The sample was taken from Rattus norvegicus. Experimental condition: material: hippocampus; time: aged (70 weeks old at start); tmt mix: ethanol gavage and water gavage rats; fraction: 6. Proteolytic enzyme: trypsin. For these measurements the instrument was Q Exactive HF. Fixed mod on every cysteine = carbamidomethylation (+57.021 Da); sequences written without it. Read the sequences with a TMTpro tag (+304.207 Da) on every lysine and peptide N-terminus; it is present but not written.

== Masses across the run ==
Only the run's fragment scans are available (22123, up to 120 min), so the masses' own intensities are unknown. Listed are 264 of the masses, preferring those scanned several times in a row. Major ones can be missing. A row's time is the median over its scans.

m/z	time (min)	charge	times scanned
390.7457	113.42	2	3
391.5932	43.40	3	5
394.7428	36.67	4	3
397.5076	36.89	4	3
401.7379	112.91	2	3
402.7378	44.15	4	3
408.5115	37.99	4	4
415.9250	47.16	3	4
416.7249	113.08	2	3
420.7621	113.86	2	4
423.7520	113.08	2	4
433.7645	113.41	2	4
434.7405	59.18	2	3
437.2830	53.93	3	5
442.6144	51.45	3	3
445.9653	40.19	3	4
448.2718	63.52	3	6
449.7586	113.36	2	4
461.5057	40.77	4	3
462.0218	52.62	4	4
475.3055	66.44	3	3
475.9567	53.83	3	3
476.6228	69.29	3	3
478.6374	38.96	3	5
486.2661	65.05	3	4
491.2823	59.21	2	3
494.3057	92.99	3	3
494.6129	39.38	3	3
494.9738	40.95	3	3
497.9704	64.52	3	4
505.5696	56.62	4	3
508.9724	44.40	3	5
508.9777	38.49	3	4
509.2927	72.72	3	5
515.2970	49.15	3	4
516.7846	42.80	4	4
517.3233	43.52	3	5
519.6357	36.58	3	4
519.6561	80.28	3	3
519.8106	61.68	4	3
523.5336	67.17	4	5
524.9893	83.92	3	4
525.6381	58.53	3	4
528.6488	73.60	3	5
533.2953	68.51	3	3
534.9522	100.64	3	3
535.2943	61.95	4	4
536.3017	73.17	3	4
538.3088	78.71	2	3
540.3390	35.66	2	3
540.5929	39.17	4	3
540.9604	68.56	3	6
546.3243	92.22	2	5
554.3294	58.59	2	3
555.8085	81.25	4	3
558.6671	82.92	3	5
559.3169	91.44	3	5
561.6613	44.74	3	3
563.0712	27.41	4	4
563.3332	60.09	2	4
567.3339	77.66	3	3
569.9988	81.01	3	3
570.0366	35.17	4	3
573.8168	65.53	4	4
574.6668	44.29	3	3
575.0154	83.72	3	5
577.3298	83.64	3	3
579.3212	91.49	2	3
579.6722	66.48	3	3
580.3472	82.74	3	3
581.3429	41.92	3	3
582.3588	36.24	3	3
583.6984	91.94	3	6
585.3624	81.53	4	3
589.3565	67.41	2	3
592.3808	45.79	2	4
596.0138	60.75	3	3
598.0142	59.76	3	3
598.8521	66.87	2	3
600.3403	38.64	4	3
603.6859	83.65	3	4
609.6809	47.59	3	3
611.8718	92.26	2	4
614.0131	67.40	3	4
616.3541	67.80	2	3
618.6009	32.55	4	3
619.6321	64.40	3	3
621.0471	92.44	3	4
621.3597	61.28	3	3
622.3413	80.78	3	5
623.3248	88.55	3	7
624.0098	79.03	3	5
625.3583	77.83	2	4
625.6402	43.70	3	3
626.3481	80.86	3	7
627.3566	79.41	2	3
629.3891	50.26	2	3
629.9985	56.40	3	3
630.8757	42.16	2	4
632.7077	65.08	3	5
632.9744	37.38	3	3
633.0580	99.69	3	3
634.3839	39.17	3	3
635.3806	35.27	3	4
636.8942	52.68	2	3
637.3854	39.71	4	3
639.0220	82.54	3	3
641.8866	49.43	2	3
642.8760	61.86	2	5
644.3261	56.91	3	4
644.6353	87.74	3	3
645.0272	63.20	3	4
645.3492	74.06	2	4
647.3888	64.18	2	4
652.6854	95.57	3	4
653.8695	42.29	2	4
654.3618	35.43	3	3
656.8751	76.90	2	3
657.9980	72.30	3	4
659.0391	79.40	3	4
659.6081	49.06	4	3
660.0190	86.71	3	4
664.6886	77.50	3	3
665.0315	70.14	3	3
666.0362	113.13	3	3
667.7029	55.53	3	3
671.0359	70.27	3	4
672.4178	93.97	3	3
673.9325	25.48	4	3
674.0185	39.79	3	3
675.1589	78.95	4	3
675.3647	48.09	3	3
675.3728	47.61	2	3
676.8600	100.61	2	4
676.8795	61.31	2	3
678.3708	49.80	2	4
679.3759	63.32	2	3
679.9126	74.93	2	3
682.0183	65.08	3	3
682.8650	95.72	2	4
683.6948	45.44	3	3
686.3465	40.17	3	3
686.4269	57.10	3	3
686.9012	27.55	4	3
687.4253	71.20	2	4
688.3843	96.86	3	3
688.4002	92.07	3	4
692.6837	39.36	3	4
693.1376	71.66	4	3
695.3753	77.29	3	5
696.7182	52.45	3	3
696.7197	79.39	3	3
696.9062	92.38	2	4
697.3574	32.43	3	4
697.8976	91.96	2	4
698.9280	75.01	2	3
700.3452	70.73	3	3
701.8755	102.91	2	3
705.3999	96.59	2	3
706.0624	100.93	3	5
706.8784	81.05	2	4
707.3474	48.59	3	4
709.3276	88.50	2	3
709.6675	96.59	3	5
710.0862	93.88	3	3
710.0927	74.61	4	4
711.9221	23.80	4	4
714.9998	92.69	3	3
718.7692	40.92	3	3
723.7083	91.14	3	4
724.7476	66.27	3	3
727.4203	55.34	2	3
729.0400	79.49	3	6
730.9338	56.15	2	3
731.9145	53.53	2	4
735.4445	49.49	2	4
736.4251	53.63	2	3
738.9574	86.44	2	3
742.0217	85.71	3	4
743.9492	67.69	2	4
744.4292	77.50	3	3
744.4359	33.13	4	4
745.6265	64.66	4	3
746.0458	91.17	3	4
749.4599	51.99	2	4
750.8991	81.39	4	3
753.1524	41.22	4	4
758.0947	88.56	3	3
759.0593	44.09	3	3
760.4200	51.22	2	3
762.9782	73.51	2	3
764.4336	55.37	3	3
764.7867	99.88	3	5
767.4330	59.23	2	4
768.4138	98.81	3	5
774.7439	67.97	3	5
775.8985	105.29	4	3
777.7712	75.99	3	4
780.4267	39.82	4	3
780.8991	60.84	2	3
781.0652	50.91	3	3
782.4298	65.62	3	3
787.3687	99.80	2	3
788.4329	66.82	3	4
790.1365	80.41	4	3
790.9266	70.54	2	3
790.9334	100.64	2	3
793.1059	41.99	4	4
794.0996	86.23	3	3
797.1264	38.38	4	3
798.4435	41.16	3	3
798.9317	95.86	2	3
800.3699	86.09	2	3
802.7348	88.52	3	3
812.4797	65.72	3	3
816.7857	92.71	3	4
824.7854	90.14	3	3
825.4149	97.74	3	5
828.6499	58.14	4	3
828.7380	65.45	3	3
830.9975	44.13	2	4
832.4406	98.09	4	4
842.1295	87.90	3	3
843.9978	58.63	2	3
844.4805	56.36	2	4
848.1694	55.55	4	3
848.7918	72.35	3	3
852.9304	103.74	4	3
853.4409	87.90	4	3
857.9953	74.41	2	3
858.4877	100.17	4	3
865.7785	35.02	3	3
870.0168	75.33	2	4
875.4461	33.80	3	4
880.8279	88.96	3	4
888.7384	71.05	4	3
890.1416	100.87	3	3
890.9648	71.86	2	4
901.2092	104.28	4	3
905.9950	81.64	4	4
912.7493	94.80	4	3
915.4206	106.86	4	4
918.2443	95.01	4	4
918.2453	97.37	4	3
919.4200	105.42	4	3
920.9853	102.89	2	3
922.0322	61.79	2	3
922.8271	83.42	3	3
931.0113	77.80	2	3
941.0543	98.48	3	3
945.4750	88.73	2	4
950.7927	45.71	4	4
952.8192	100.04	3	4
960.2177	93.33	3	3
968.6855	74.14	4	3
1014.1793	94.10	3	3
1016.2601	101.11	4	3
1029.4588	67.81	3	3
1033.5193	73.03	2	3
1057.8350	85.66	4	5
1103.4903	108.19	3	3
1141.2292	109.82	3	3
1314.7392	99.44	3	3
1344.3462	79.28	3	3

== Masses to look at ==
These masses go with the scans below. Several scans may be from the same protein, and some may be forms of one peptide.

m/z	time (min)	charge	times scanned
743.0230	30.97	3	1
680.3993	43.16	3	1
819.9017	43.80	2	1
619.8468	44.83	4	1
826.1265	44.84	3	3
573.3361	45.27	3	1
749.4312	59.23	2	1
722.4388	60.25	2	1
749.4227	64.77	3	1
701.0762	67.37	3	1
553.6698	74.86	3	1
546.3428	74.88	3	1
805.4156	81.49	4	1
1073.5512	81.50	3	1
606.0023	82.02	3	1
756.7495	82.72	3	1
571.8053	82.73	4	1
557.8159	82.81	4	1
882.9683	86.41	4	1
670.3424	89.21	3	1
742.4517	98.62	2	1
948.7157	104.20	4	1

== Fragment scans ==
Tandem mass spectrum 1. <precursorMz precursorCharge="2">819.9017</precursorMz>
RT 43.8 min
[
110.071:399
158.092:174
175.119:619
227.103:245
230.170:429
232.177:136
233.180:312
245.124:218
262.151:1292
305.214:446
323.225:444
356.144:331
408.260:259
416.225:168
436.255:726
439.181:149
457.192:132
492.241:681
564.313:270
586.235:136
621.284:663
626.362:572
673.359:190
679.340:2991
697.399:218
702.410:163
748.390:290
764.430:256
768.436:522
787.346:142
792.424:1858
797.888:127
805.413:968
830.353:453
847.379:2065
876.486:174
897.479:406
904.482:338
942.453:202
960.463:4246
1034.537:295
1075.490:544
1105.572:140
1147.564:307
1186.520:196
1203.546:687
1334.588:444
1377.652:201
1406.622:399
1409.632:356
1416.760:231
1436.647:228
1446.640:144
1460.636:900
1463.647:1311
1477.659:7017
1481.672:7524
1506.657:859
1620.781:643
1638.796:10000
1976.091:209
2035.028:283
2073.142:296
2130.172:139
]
Peak identities:
- p, 1638.796
- y8, 960.463
- b3, 679.340
- y7, 847.379
- b4, 792.424
- y2, 262.151
- b1, 436.255
- y10, 1203.546
- y4, 492.241
- y5, 621.284
- y1, 175.119
- y9, 1075.490
- y7-NH3, 830.353
- whole tag, 305.214
- int(PEE), 356.144
- b7, 1147.564
- b2, 564.313
- a1, 408.260
- a4, 764.430
- y2-NH3, 245.124
- y8-H2O, 942.453
- b9, 1377.652
- y10-NH3, 1186.520
- y1-NH3, 158.092
- int(PEETE), 586.235
- int(PEET), 457.192
Suggested sequence: MQDIPEETESR
Est. probability: 0.99
Source protein: Rho guanine nucleotide exchange factor 2 (Arhgef2, Q5FVC2)

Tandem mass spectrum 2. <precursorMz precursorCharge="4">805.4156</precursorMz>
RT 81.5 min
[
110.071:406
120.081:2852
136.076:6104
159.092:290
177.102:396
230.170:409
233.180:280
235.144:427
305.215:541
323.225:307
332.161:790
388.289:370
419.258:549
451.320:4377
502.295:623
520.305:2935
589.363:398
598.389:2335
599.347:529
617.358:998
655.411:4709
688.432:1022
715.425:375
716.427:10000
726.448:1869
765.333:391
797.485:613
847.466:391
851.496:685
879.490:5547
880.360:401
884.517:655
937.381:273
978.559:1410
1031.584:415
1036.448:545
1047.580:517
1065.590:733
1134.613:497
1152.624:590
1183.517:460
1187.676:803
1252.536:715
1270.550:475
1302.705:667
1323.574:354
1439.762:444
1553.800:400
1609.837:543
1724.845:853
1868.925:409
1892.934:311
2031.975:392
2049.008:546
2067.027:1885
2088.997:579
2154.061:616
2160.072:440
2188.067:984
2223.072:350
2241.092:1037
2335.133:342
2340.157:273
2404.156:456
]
Peak identities:
- b4, 716.427
- imm(Y), 136.076
- b5, 879.490
- y3, 655.411
- y1, 451.320
- b2, 520.305
- imm(F), 120.081
- y2, 598.389
- y16, 2067.027
- y4, 726.448
- b6, 978.559
- y18, 2241.092
- a4, 688.432
- b3, 617.358
- b17, 2188.067
- y9, 1187.676
- b7, 1065.590
- a5, 851.496
- y10, 1302.705
- y6, 884.517
- b2-H2O, 502.295
- y17, 2154.061
- y5, 797.485
- b8, 1152.624
- b16, 2088.997
- b1, 419.258
- y16-H2O, 2049.008
- whole tag, 305.215
- b3-H2O, 599.347
- b7-H2O, 1047.580
- b8-H2O, 1134.613
- b19-H2O, 2404.156
- y11, 1439.762
- a17, 2160.072
- y7, 1031.584
- y14, 1868.925
- imm(H), 110.071
- y12, 1553.800
- a3, 589.363
- b15, 2031.975
- int(PTWENH), 765.333
- y18-H2O, 2223.072
- b18, 2335.133
- imm(W), 159.092
- y19, 2340.157
Suggested sequence: NTPVYVSSPTWENHN[+0.9840]GVFSAAGFK
Est. probability: 0.99
Source protein: Aspartate aminotransferase, cytoplasmic (Got1, P13221)

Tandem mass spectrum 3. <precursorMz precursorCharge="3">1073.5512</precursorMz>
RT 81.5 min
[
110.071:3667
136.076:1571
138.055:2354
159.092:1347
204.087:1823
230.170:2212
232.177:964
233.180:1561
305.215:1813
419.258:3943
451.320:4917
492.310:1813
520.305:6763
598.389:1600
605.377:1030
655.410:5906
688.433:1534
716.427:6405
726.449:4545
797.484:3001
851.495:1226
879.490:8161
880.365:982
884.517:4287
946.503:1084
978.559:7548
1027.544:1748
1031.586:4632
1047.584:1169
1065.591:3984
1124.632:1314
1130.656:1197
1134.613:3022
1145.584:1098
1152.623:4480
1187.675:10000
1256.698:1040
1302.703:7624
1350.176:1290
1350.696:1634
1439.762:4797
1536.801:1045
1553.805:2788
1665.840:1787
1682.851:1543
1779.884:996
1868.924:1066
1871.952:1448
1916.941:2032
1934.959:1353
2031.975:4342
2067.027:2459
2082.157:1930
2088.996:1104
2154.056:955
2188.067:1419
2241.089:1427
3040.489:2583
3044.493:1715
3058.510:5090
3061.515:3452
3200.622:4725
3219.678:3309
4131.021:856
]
Same neutral mass as scan 2, at another charge and at about the same time. The peaks in common include scan 2's y9, y10, y11, y12, y14, y16, y17 and y18.
Peak identities:
- y9, 1187.675
- b5, 879.490
- y10, 1302.703
- b6, 978.559
- b2, 520.305
- b4, 716.427
- y3, 655.410
- y1, 451.320
- y11, 1439.762
- y7, 1031.586
- y4, 726.449
- b8, 1152.623
- b15, 2031.975
- y6, 884.517
- b7, 1065.591
- b1, 419.258
- imm(H), 110.071
- b8-H2O, 1134.613
- y5, 797.484
- y12, 1553.805
- y16, 2067.027
- b14, 1916.941
- whole tag, 305.215
- a2, 492.310
- b12, 1665.840
- y2, 598.389
- imm(Y), 136.076
- y13, 1682.851
- a4, 688.433
- y18, 2241.089
- b17, 2188.067
- imm(W), 159.092
- a8, 1124.632
- y22++, 1350.176
- a5, 851.495
- y8, 1130.656
- b7-H2O, 1047.584
- b16, 2088.996
- y14, 1868.924
- b11, 1536.801
- b13, 1779.884
- y17, 2154.056
Suggested sequence: NTPVYVSSPTWENHN[+0.9840]GVFSAAGFK
Est. probability: 0.99
Source protein: Aspartate aminotransferase, cytoplasmic (Got1, P13221)

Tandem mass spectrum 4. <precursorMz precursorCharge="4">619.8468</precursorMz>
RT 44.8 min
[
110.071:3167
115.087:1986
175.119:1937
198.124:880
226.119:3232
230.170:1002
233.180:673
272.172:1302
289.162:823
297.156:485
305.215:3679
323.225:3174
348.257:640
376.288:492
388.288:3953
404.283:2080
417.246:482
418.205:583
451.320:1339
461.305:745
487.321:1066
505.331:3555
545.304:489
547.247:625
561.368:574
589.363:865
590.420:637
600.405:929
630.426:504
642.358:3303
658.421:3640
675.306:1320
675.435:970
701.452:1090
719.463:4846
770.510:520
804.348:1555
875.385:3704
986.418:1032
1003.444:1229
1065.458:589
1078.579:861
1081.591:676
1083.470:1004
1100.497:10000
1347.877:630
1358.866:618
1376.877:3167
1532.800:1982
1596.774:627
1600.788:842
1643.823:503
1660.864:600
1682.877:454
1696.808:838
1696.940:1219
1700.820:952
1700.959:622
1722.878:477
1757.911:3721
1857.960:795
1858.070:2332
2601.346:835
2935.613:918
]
Peak identities:
- y9, 1100.497
- b4, 719.463
- y12, 1757.911
- y7, 875.385
- whole tag, 305.215
- int(PQK), 658.421
- b2, 505.331
- int(PQ), 226.119
- b7, 1376.877
- b1, 404.283
- y10, 1532.800
- y1, 175.119
- y6, 804.348
- y5, 675.306
- y8, 1003.444
- b4-H2O, 701.452
- b2-H2O, 487.321
- y8-NH3, 986.418
- y9-NH3, 1083.470
- b3-H2O, 600.405
- int(PQ-CO), 198.124
- y2, 289.162
- a3, 590.420
- y4, 547.247
- b7-H2O, 1358.866
- y11, 1660.864
- y3, 418.205
- int(QK), 561.368
- y11-NH3, 1643.823
- a1, 376.288
- int(PQA), 297.156
Suggested sequence: VTLTPQKPQAEQEENR
Est. probability: 0.99
Source protein: Anaphase-promoting complex subunit 1 (Anapc1, A6HQ36)

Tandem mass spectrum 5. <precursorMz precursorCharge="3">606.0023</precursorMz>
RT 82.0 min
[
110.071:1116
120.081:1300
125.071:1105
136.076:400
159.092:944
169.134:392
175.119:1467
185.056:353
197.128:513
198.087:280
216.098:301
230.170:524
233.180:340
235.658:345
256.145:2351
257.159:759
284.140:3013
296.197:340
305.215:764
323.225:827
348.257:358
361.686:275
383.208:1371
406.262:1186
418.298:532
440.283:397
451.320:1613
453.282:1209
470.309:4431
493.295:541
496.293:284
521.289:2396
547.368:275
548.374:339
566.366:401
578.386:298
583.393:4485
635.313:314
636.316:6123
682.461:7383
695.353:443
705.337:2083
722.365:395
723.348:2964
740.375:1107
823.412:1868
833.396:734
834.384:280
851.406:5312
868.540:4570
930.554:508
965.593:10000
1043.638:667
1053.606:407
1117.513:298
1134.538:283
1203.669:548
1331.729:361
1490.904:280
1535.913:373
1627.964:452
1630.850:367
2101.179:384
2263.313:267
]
Peak identities:
- y8, 965.593
- y6, 682.461
- b3, 636.316
- b5, 851.406
- y7, 868.540
- y5, 583.393
- y4, 470.309
- int(PW), 284.140
- b4, 723.348
- b2, 521.289
- int(PW-CO), 256.145
- b4-H2O, 705.337
- a5, 823.412
- y1, 175.119
- int(PWV), 383.208
- y4-NH3, 453.282
- b1, 406.262
- imm(W), 159.092
- whole tag, 305.215
- y2-NH3, 257.159
- b5-H2O, 833.396
- a2, 493.295
- int(PV), 197.128
- a4, 695.353
- y5-NH3, 566.366
- int(PV-CO), 169.134
- y4++, 235.658
- int(PVV), 296.197
- int(SQ), 216.098
- b7-NH3, 1117.513
- int(PWVL), 496.293
- b7, 1134.538
- int(SQ-H2O), 198.087
- b5-NH3, 834.384
Suggested sequence: TDDSQPWVLPVVR
Est. probability: 0.99
Source protein: Aspartate aminotransferase, cytoplasmic (Got1, P13221)

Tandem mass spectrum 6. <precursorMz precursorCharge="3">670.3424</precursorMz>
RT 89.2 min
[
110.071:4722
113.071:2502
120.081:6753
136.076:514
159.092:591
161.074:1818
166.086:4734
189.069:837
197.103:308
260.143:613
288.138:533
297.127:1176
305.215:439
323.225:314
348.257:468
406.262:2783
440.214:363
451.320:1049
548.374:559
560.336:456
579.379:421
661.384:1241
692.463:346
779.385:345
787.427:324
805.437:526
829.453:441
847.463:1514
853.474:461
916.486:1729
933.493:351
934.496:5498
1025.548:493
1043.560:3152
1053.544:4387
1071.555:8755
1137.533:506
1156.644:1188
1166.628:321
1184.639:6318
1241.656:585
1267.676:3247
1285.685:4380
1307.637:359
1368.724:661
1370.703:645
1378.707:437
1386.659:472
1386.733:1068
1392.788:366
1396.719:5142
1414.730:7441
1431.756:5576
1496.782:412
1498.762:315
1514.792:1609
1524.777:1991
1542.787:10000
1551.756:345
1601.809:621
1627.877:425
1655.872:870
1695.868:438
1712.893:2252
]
Peak identities:
- b11, 1542.787
- b7, 1071.555
- b10, 1414.730
- imm(F), 120.081
- b8, 1184.639
- b6, 934.496
- b10-H2O, 1396.719
- y1, 166.086
- imm(H), 110.071
- b7-H2O, 1053.544
- b9, 1285.685
- b9-H2O, 1267.676
- a7, 1043.560
- b1, 406.262
- b13, 1712.893
- b11-H2O, 1524.777
- int(GM-CO), 161.074
- b6-H2O, 916.486
- a11, 1514.792
- b5, 847.463
- b4, 661.384
- a8, 1156.644
- y2, 297.127
- a10, 1386.733
- b12, 1655.872
- int(GM), 189.069
- imm(W), 159.092
- b3, 560.336
- b5-H2O, 829.453
- whole tag, 305.215
- b13-NH3, 1695.868
- a12, 1627.877
- b8-H2O, 1166.628
Suggested sequence: TPGTWSHITEQIGMF
Est. probability: 0.99
Source protein: Aspartate aminotransferase, cytoplasmic (Got1, P13221)

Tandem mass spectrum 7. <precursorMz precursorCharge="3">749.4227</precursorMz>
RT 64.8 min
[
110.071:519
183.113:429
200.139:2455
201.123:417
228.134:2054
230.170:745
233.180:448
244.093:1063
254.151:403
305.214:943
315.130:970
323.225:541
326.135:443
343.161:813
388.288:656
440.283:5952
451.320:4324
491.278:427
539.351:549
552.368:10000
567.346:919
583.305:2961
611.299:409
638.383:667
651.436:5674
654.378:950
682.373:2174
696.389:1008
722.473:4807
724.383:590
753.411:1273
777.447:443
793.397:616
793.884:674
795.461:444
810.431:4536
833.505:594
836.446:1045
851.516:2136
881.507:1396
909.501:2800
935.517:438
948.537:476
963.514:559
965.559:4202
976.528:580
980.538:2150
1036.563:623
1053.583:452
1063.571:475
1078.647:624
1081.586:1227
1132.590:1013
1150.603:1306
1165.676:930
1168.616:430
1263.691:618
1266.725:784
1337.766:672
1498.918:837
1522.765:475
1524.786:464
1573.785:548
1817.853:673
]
Peak identities:
- y2, 552.368
- y3, 651.436
- y4, 722.473
- b4, 810.431
- y1, 451.320
- y6, 965.559
- b5, 909.501
- int(IN-CO), 200.139
- b6, 980.538
- y5, 851.516
- int(IN), 228.134
- a5, 881.507
- b8-H2O, 1150.603
- b7, 1081.586
- int(NE), 244.093
- int(NEA), 315.130
- whole tag, 305.214
- y8, 1165.676
- y9, 1266.725
- y10, 1337.766
- y7, 1078.647
- b9-H2O, 1263.691
- y5-H2O, 833.505
- b6-NH3, 963.514
- y6-NH3, 948.537
- b7-H2O, 1063.571
- b11, 1524.786
- a7, 1053.583
- b8, 1168.616
- int(SI-H2O), 183.113
- int(SI), 201.123
Suggested sequence: NLDYVATSINEAVTK
Est. probability: 0.99
Source protein: Aspartate aminotransferase, cytoplasmic (Got1, P13221)

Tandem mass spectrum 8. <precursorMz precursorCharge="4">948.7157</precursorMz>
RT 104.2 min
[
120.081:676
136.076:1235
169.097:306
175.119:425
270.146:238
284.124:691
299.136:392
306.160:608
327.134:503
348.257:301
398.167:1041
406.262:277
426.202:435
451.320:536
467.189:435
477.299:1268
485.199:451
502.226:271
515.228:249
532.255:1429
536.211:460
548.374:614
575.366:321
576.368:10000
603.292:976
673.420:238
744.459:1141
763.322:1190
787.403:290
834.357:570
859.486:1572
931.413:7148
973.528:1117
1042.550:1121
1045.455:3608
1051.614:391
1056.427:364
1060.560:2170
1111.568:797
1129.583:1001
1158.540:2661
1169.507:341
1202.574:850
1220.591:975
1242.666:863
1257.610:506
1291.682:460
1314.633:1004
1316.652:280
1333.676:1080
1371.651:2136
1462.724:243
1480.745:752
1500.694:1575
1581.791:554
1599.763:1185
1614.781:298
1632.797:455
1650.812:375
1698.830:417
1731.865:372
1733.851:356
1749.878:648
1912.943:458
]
Peak identities:
- b3, 576.368
- y8, 931.413
- y9, 1045.455
- y10, 1158.540
- b8, 1060.560
- y13, 1371.651
- y14, 1500.694
- b6, 859.486
- y4, 532.255
- b2, 477.299
- imm(Y), 136.076
- y6, 763.322
- y15, 1599.763
- b5, 744.459
- b8-H2O, 1042.550
- b7, 973.528
- b10, 1333.676
- int(PADN), 398.167
- y12, 1314.633
- y5, 603.292
- b9, 1220.591
- b9-H2O, 1202.574
- b11, 1480.745
- int(PAD), 284.124
- imm(F), 120.081
- b14-H2O, 1749.878
- a3, 548.374
- y2, 306.160
- y7, 834.357
- b12, 1581.791
- y11, 1257.610
- int(YY), 327.134
- b15-H2O, 1912.943
- int(PADNS), 485.199
- int(VYY), 426.202
- y1, 175.119
- y16, 1698.830
- b13-H2O, 1650.812
- int(PA), 169.097
- b10-NH3, 1316.652
- b1, 406.262
- y4-NH3, 515.228
- b11-H2O, 1462.724
- b4, 673.420
Suggested sequence: TAVPADNSCLFTSVYYVVEGGVLNPACAPEMR
Est. probability: 0.99
Source protein: Ubiquitin thioesterase OTU1 (Yod1, Q32Q05)

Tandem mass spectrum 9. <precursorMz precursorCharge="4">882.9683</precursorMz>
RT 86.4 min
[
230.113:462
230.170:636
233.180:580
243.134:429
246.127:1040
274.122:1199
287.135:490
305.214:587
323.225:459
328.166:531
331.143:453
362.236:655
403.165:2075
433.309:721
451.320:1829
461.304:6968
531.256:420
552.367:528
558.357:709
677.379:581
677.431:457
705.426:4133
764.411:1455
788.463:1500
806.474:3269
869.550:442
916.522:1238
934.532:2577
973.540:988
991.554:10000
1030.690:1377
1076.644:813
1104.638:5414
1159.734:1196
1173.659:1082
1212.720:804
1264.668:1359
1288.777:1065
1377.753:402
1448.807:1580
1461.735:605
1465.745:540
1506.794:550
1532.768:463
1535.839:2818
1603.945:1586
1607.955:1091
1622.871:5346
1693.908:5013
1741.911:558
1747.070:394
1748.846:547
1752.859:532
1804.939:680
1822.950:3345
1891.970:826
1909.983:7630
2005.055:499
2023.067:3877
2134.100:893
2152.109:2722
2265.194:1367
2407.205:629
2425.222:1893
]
Peak identities:
- b7, 991.554
- y11, 1909.983
- b2, 461.304
- b8, 1104.638
- y8, 1622.871
- y9, 1693.908
- b4, 705.426
- y12, 2023.067
- y10, 1822.950
- b5, 806.474
- y7, 1535.839
- y13, 2152.109
- b6, 934.532
- int(CLE), 403.165
- y15, 2425.222
- y1, 451.320
- y6, 1448.807
- b5-H2O, 788.463
- y3, 1030.690
- y14, 2265.194
- b9, 1264.668
- b6-H2O, 916.522
- int(IC), 274.122
- y4, 1159.734
- y5, 1288.777
- int(IC-CO), 246.127
- b7-H2O, 973.540
- y13-H2O, 2134.100
- y11-H2O, 1891.970
- a8, 1076.644
- a2, 433.309
- b3, 558.357
- y10-H2O, 1804.939
- b1, 362.236
- y15-H2O, 2407.205
- whole tag, 305.214
- b11, 1506.794
- y12-H2O, 2005.055
- int(TQG), 287.135
- int(TQ), 230.113
- a4, 677.431
- int(GIC), 331.143
- int(LE), 243.134
- int(PFTQG), 531.256
- b10, 1377.753
Suggested sequence: GVPFTQGICLELSEASSCEEFKK
Est. probability: 0.99
Source protein: CD34 antigen (Predicted) (Cd34, A0A0G2K983)

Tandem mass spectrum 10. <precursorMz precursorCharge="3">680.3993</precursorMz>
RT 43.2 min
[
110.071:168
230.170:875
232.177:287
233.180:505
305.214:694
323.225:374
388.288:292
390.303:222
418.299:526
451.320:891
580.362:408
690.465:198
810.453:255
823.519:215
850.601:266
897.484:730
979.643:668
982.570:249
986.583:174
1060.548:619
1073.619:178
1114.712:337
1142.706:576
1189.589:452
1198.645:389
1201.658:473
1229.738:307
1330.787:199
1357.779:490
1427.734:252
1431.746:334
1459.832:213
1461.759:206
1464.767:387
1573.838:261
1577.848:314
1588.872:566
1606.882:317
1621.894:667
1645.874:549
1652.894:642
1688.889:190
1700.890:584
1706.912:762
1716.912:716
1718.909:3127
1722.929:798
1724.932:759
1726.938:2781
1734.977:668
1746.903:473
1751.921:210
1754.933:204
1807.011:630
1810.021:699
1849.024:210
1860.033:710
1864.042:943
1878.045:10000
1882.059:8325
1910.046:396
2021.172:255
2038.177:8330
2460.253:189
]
Peak identities:
- y1, 451.320
- y5, 897.484
- whole tag, 305.214
- b3, 979.643
- y8, 1621.894
- y6, 1060.548
- b4, 1142.706
- b8, 1588.872
- b1, 418.299
- y7, 1189.589
- y2, 580.362
- a4, 1114.712
- b5, 1229.738
- b2, 850.601
- y4, 810.453
- a1, 390.303
- b7, 1459.832
Suggested sequence: LKEYSETEK
Est. probability: 0.90
Source protein: Multidrug resistance-associated protein 1 (Abcc1, Q8CG09)

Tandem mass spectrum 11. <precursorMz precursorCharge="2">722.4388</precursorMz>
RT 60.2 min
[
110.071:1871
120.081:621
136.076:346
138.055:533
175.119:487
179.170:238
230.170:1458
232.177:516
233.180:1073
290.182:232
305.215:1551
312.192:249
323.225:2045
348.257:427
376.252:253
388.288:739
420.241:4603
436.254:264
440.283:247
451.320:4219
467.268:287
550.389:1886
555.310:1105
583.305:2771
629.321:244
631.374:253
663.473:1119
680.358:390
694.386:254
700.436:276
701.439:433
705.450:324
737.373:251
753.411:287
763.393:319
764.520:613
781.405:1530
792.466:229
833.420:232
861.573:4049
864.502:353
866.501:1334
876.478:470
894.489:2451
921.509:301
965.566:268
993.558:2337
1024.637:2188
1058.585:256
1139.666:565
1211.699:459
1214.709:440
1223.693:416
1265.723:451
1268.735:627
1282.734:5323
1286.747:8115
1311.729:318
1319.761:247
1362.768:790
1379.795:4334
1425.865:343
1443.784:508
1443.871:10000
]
Peak identities:
- p, 1443.871
- b1, 420.241
- y1, 451.320
- y5, 861.573
- b2, 583.305
- b5, 894.489
- b6, 993.558
- y6, 1024.637
- y2, 550.389
- whole tag, 305.215
- b4, 781.405
- y3, 663.473
- a2, 555.310
- y4, 764.520
- b5-H2O, 876.478
- b3, 680.358
- imm(Y), 136.076
- b4-H2O, 763.393
- a4, 753.411
- a6, 965.566
- int(PTL), 312.192
Suggested sequence: DYPTLVK
Est. probability: 0.99
Source protein: Anaphase-promoting complex subunit 1 (Anapc1, A6HQ36)

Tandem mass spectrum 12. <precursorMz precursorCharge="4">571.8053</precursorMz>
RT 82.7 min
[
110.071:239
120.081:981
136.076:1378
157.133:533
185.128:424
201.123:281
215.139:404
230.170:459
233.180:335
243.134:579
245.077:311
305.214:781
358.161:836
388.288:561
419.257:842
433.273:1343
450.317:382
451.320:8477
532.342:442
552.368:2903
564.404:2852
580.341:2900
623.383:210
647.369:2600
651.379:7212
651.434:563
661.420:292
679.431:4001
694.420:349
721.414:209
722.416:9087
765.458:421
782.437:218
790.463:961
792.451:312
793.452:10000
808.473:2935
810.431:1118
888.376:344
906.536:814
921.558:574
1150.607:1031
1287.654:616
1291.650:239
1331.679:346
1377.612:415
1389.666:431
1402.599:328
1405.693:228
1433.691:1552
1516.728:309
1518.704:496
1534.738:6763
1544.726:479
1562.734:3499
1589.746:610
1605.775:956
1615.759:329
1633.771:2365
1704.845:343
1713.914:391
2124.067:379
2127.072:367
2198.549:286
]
Against scan 7, this peptide measures about 37.95 Da heavier. Recurring here: scan 7's b4, y1, y2 and y3. Moved by the same mass: that scan's b11 to 1562.734.
Peak identities:
- y1, 451.320
- a11, 1534.738
- b11, 1562.734
- y2, 552.368
- b3, 647.369
- b12, 1633.771
- imm(Y), 136.076
- b4, 810.431
- b8-H2O, 1150.607
- a12, 1605.775
- b1, 419.257
- whole tag, 305.214
- y9-NH3, 1287.654
- y3, 651.434
- b11-H2O, 1544.726
- b2, 532.342
- b12-H2O, 1615.759
- a4, 782.437
Suggested sequence: NLDYVATSINEAVTK with a calcium ion in place of two protons (+37.947 Da); the site is not settled
Est. probability: 0.90
Source protein: Aspartate aminotransferase, cytoplasmic (Got1, P13221)

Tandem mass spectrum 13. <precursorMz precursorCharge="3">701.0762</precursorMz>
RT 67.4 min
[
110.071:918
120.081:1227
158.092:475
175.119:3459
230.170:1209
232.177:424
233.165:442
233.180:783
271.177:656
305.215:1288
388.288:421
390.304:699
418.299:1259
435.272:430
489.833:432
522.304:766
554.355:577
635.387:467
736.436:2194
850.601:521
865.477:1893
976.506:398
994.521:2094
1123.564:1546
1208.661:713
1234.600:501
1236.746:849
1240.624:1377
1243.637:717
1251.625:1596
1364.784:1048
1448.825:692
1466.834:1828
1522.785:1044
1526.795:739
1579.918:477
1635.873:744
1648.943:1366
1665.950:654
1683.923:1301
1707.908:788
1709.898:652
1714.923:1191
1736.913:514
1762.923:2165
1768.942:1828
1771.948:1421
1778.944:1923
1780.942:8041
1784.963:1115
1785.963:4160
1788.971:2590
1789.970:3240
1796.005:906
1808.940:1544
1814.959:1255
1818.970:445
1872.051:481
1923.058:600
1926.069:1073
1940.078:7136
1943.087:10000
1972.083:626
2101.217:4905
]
Peak identities:
- p, 2101.217
- y1, 175.119
- y6, 736.436
- y8, 994.521
- y7, 865.477
- b7, 1466.834
- y10, 1251.625
- y9, 1123.564
- b9-H2O, 1648.943
- y11, 1683.923
- whole tag, 305.215
- b1, 418.299
- imm(F), 120.081
- b10-H2O, 1796.005
- b5, 1236.746
- y4, 522.304
- a1, 390.304
- b7-H2O, 1448.825
- y2-NH3, 271.177
- b4++, 554.355
- b2, 850.601
- y10-NH3, 1234.600
- b8, 1579.918
- y1-NH3, 158.092
- y5, 635.387
- b3++, 489.833
- y3, 435.272
- y8-H2O, 976.506
Suggested sequence: LKQEEETLSFIR
Est. probability: 0.99
Source protein: Exocyst complex component 7 (Exoc7, O54922)

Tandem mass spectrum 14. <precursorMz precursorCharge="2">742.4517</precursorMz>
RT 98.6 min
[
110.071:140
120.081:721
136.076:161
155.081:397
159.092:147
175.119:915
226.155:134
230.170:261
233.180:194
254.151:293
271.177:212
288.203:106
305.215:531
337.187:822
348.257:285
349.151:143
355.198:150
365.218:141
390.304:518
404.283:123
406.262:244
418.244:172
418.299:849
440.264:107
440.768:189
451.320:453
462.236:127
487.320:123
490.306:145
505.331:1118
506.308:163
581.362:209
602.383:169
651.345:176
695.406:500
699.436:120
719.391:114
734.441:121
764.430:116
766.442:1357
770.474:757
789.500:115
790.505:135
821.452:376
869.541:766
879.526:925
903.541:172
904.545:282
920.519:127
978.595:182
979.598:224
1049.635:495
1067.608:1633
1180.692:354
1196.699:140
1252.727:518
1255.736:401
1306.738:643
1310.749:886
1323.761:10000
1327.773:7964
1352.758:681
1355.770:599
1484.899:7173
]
Peak identities:
- b4, 766.442
- b5, 879.526
- y1, 175.119
- b1, 418.299
- imm(F), 120.081
- whole tag, 305.215
- a1, 390.304
- b3, 695.406
- b7, 1049.635
- b6 isotope, 979.598
- y2-NH3, 271.177
- b2, 581.362
- b6, 978.595
- y8, 903.541
- y3-NH3, 418.244
- y4, 506.308
- imm(Y), 136.076
- b8, 1196.699
- y7, 789.500
- y2, 288.203
Suggested sequence: IYNALVAFIR
Est. probability: 0.99
Source protein: Threonine--tRNA ligase, mitochondrial (Tars2, Q68FW7)

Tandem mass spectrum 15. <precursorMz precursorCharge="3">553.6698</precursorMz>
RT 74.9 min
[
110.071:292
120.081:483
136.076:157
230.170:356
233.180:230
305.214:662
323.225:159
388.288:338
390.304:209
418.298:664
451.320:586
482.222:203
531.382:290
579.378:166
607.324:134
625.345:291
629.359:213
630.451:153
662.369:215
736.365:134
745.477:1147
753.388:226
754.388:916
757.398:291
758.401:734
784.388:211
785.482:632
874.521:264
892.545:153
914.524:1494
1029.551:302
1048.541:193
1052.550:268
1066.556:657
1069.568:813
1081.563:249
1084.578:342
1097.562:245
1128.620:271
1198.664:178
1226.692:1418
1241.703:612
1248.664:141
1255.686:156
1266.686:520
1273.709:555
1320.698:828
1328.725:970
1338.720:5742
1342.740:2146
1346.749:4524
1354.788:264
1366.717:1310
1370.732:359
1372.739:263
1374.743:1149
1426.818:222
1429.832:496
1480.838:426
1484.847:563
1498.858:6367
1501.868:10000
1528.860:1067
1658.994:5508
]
Peak identities: -
Suggested sequence: unassigned

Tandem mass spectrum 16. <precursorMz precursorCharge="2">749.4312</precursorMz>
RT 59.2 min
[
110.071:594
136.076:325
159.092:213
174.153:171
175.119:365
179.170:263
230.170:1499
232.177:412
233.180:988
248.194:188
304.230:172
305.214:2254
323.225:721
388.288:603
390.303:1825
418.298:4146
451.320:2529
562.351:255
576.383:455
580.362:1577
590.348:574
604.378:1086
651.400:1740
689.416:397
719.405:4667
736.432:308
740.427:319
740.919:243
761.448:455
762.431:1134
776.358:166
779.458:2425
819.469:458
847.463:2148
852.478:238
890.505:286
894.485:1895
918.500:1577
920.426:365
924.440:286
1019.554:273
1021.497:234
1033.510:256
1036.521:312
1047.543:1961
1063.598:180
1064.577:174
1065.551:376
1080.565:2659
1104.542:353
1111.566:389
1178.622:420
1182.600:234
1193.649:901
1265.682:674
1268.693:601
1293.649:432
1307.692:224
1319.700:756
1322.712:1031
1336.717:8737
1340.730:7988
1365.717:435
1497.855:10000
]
Peak identities:
- p, 1497.855
- b3, 719.405
- b1, 418.298
- y6, 1080.565
- y1, 451.320
- y4, 779.458
- whole tag, 305.214
- b4, 847.463
- b6, 1047.543
- y5, 894.485
- a1, 390.303
- y3, 651.400
- y2, 580.362
- b5, 918.500
- y4-NH3, 762.431
- b2, 604.378
- a4, 819.469
- a2, 576.383
- y4-H2O, 761.448
- p-H2O++, 740.427
- a5, 890.505
- a6, 1019.554
- y2-H2O, 562.351
- p-NH3++, 740.919
- imm(W), 159.092
Suggested sequence: LWDQAEK
Est. probability: 0.99
Source protein: Threonine--tRNA ligase, mitochondrial (Tars2, Q68FW7)

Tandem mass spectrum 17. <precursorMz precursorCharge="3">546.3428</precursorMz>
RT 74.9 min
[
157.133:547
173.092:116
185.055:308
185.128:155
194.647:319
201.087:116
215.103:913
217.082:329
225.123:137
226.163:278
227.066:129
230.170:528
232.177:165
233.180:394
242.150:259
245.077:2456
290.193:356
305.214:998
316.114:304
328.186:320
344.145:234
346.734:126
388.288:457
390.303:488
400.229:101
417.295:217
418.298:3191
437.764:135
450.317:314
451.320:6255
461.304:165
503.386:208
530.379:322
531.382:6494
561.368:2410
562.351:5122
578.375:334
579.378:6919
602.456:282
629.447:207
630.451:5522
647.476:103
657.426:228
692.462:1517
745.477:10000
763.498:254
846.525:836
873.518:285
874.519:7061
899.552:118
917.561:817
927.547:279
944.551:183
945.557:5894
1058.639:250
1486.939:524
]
Peak identities:
- b4, 745.477
- b5, 874.519
- y2, 579.378
- b2, 531.382
- y1, 451.320
- b6, 945.557
- b3, 630.451
- y2-NH3, 562.351
- b1, 418.298
- int(DE), 245.077
- y2-H2O, 561.368
- y3, 692.462
- whole tag, 305.214
- int(VD), 215.103
- a5, 846.525
- a6, 917.561
- int(AI-CO), 157.133
- a1, 390.303
- y2++, 290.193
- int(DE-CO), 217.082
- int(LVD), 328.186
- int(DEA), 316.114
- a3, 602.456
- b6-H2O, 927.547
- y1++, 226.163
- int(IQ), 242.150
- y4, 763.498
- b7, 1058.639
- int(VDE), 344.145
- a2, 503.386
- int(AI), 185.128
- y5-H2O++, 437.764
- int(DE-H2O), 227.066
- y3++, 346.734
- int(EA-CO), 173.092
- int(EA), 201.087
Suggested sequence: LLVDEAIQK
Est. probability: 0.99
Source protein: Serine--tRNA ligase, cytoplasmic (Sars1, Q6P799)

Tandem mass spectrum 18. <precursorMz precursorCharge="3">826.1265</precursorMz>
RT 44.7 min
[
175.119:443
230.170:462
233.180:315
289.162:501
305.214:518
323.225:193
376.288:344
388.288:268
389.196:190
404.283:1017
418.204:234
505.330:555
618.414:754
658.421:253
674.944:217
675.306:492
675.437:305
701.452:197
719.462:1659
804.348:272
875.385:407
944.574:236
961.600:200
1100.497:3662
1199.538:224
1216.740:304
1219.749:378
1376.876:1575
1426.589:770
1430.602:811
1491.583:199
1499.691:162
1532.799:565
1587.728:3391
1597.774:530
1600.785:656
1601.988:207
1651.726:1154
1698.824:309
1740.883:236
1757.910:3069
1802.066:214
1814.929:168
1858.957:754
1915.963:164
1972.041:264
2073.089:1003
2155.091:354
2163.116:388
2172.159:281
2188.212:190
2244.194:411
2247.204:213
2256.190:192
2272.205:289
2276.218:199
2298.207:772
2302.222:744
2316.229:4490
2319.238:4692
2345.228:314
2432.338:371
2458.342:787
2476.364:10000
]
Same neutral mass as scan 4, at another charge and at about the same time. Shared peaks include that scan's y2, y3, y5, y6, y7, y9, y10 and y12.
Peak identities:
- p, 2476.364
- y9, 1100.497
- y12, 1757.910
- b4, 719.462
- b7, 1376.876
- b1, 404.283
- y15, 2073.089
- b3, 618.414
- y13, 1858.957
- y10, 1532.799
- b2, 505.330
- whole tag, 305.214
- y2, 289.162
- y5, 675.306
- y1, 175.119
- y7, 875.385
- a1, 376.288
- y6, 804.348
- y14, 1972.041
- int(PQK), 658.421
- b6, 944.574
- y12-NH3, 1740.883
- y3, 418.204
- b11, 1802.066
- b9, 1601.988
- b4-H2O, 701.452
- b14, 2188.212
Suggested sequence: VTLTPQKPQAEQEENR
Est. probability: 0.99
Source protein: Anaphase-promoting complex subunit 1 (Anapc1, A6HQ36)

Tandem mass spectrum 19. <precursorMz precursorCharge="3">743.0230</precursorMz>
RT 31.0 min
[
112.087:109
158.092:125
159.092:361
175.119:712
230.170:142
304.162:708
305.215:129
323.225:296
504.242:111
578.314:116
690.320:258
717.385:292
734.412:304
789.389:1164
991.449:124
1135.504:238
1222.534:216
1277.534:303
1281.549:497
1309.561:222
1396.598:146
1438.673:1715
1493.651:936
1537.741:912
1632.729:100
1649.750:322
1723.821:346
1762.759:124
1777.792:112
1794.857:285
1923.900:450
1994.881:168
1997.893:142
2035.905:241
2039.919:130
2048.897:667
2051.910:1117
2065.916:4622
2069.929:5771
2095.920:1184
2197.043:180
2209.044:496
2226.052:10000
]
Peak identities:
- b12, 1438.673
- y6, 789.389
- y14, 1493.651
- b13, 1537.741
- y1, 175.119
- y2, 304.162
- b16, 1923.900
- imm(W), 159.092
- b14, 1723.821
- y15, 1649.750
- b4, 734.412
- b4-NH3, 717.385
- b15, 1794.857
- y5, 690.320
- b17-NH3, 2035.905
- y10, 1135.504
- y12, 1309.561
- y11, 1222.534
- y13, 1396.598
- whole tag, 305.215
- y1-NH3, 158.092
- y8, 991.449
- b3, 578.314
- y4, 504.242
- imm(R-NH3), 112.087
- y15-NH3, 1632.729
Suggested sequence: GSERPSSSSGSDVWAEER
Est. probability: 0.99
Source protein: Tudor domain-containing protein 3 (Tdrd3, Q66HC1)

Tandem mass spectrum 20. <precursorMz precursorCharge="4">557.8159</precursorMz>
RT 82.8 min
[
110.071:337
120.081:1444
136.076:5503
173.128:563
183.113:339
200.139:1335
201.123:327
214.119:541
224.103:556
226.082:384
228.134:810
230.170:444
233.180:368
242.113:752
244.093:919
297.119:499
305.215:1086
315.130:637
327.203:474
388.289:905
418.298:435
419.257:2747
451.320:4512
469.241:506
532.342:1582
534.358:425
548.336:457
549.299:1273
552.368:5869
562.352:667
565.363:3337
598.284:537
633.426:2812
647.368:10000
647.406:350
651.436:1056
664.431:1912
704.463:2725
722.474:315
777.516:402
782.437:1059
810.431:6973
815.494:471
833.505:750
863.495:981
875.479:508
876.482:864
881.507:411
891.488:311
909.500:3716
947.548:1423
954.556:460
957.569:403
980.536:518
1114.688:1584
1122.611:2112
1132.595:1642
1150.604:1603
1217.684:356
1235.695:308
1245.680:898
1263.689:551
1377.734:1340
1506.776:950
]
Peak identities:
- b3, 647.368
- b4, 810.431
- y2, 552.368
- imm(Y), 136.076
- y1, 451.320
- b5, 909.500
- y3-H2O, 633.426
- b1, 419.257
- y4-H2O, 704.463
- a8, 1122.611
- b8-H2O, 1132.595
- b8, 1150.604
- b2, 532.342
- y6-H2O, 947.548
- b10, 1377.734
- int(IN-CO), 200.139
- whole tag, 305.215
- y12-H2O++, 782.437
- y3, 651.436
- b11, 1506.776
- int(NE), 244.093
- b9-H2O, 1245.680
- int(IN), 228.134
- int(AT[-18.0106]S), 242.113
- y5-H2O, 833.505
- int(NEA), 315.130
- int(SI-CO), 173.128
- int(AT[-18.0106]S-H2O), 224.103
- b9, 1263.689
- b6, 980.536
- int(NEA-H2O), 297.119
- y2-H2O, 534.358
- a5, 881.507
- int(NE-H2O), 226.082
- int(SI-H2O), 183.113
- int(SI), 201.123
- y4, 722.474
- b5-H2O, 891.488
- a9, 1235.695
Suggested sequence: NLDYVAT[-18.0106]SINEAVTK
Est. probability: 0.35
Runners-up: NLDYVATSINE[-18.0106]AVTK, 0.25; NLDYVATS[-18.0106]INEAVTK, 0.25
Too few site-determining ions to place the modification firmly.
Source protein: Aspartate aminotransferase, cytoplasmic (Got1, P13221)

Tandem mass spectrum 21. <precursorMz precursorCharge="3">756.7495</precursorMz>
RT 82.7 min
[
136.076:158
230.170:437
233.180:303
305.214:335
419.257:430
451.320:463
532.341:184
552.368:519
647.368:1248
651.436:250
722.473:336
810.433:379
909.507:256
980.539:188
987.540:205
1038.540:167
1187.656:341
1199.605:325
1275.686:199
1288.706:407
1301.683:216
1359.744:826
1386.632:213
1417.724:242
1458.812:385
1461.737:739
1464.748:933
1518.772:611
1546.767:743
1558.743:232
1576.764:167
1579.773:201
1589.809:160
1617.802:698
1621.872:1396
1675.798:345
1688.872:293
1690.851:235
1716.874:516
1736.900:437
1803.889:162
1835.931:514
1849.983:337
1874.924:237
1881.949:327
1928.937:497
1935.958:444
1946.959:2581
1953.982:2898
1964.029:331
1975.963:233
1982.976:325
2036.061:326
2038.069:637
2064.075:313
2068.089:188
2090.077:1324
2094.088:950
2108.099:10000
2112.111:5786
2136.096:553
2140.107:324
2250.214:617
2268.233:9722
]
Relative to scan 7, the neutral mass is about 21.98 Da heavier. Shared peaks include scan 7's b4, b5, b6, y1, y2, y3 and y4. Moved by the same mass: scan 7's b11 to 1546.767, y6 to 987.540, y8 to 1187.656, y9 to 1288.706, y10 to 1359.744.
Peak identities:
- p, 2268.233
- y12, 1621.872
- b3, 647.368
- y10, 1359.744
- b11, 1546.767
- b12, 1617.802
- a11, 1518.772
- y2, 552.368
- b13, 1716.874
- y1, 451.320
- y13, 1736.900
- b1, 419.257
- y9, 1288.706
- y11, 1458.812
- b4, 810.433
- y8, 1187.656
- y14, 1849.983
- y4, 722.473
- whole tag, 305.214
- a13, 1688.872
- b5, 909.507
- y3, 651.436
- y6, 987.540
- b6, 980.539
- b2, 532.341
- a12, 1589.809
- imm(Y), 136.076
Suggested sequence: NLDYVATSINEAVTK with a sodium ion in place of a proton (+21.982 Da) (unlocalised)
Est. probability: 0.90
Source protein: Aspartate aminotransferase, cytoplasmic (Got1, P13221)

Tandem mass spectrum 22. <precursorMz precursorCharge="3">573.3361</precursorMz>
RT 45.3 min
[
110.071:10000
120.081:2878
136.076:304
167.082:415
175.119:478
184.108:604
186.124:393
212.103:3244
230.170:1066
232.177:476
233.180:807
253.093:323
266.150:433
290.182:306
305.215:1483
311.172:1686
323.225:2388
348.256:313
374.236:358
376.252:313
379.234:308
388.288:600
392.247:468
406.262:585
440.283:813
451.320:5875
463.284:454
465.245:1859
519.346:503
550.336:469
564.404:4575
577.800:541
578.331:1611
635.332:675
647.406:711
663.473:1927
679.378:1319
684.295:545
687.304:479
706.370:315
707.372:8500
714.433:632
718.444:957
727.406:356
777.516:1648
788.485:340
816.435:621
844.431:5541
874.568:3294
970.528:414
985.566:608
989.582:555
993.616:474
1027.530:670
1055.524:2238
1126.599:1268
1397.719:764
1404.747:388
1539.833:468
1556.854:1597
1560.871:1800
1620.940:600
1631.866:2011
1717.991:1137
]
Peak identities:
- imm(H), 110.071
- b3, 707.372
- y1, 451.320
- b4, 844.431
- y2, 564.404
- y5, 874.568
- int(PN), 212.103
- b6, 1055.524
- y3, 663.473
- b1, 465.245
- int(PNV), 311.172
- y4, 777.516
- b2, 578.331
- whole tag, 305.215
- a3, 679.378
- p, 1717.991
- a6, 1027.530
- a4, 816.435
- int(PN-CO), 184.108
- b7++, 577.800
- a2, 550.336
Suggested sequence: CLEHPNVLK
Est. probability: 0.99
Source protein: LIM domain kinase 1 (Limk1, P53669)

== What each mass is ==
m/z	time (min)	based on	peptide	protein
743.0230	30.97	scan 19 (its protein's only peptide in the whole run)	GSERPSSSSGSDVWAEER	Tdrd3 (rests on one peptide)
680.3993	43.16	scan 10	LKEYSETEK	Abcc1
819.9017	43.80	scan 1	MQDIPEETESR	Arhgef2
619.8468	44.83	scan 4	VTLTPQKPQAEQEENR	Anapc1
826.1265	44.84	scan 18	VTLTPQKPQAEQEENR	Anapc1
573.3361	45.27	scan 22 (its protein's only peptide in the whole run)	CLEHPNVLK	Limk1 (rests on one peptide)
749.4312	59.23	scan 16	LWDQAEK	Tars2
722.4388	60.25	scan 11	DYPTLVK	Anapc1
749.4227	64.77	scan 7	NLDYVATSINEAVTK	Got1
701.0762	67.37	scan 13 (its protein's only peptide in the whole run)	LKQEEETLSFIR	Exoc7 (rests on one peptide)
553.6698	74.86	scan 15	no label	-
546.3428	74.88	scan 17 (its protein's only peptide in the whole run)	LLVDEAIQK	Sars1 (rests on one peptide)
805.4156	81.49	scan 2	NTPVYVSSPTWENHN[+0.9840]GVFSAAGFK	Got1
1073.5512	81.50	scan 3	NTPVYVSSPTWENHN[+0.9840]GVFSAAGFK	Got1
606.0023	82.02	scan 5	TDDSQPWVLPVVR	Got1
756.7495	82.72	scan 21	NLDYVATSINEAVTK with a sodium ion in place of a proton (+21.982 Da) (unlocalised)	Got1
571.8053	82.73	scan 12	NLDYVATSINEAVTK + a calcium ion in place of two protons (+37.947 Da) (site open)	Got1
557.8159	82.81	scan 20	NLDYVAT[-18.0106]SINEAVTK (site uncertain)	Got1
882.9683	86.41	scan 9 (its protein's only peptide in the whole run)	GVPFTQGICLELSEASSCEEFKK	Cd34 (rests on one peptide)
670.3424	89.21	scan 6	TPGTWSHITEQIGMF	Got1
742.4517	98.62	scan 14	IYNALVAFIR	Tars2
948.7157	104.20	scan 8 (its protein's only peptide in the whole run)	TAVPADNSCLFTSVYYVVEGGVLNPACAPEMR	Yod1 (rests on one peptide)

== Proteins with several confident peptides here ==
- Scans 2, 3, 5, 6, 7, 12, 20 and 21: 4 peptides of Aspartate aminotransferase, cytoplasmic (Got1, P13221). These scans cover residues 43-55, 131-154, 347-361 and 397-411 of its 413 residues.
- Scans 4, 11 and 18: 2 peptides of Anaphase-promoting complex subunit 1 (Anapc1, A6HQ36). These scans cover residues 809-815 and 899-914 of its 1944 residues.
- Scans 14 and 16: 2 peptides of Threonine--tRNA ligase, mitochondrial (Tars2, Q68FW7). These scans cover residues 336-345 and 512-518 of its 723 residues.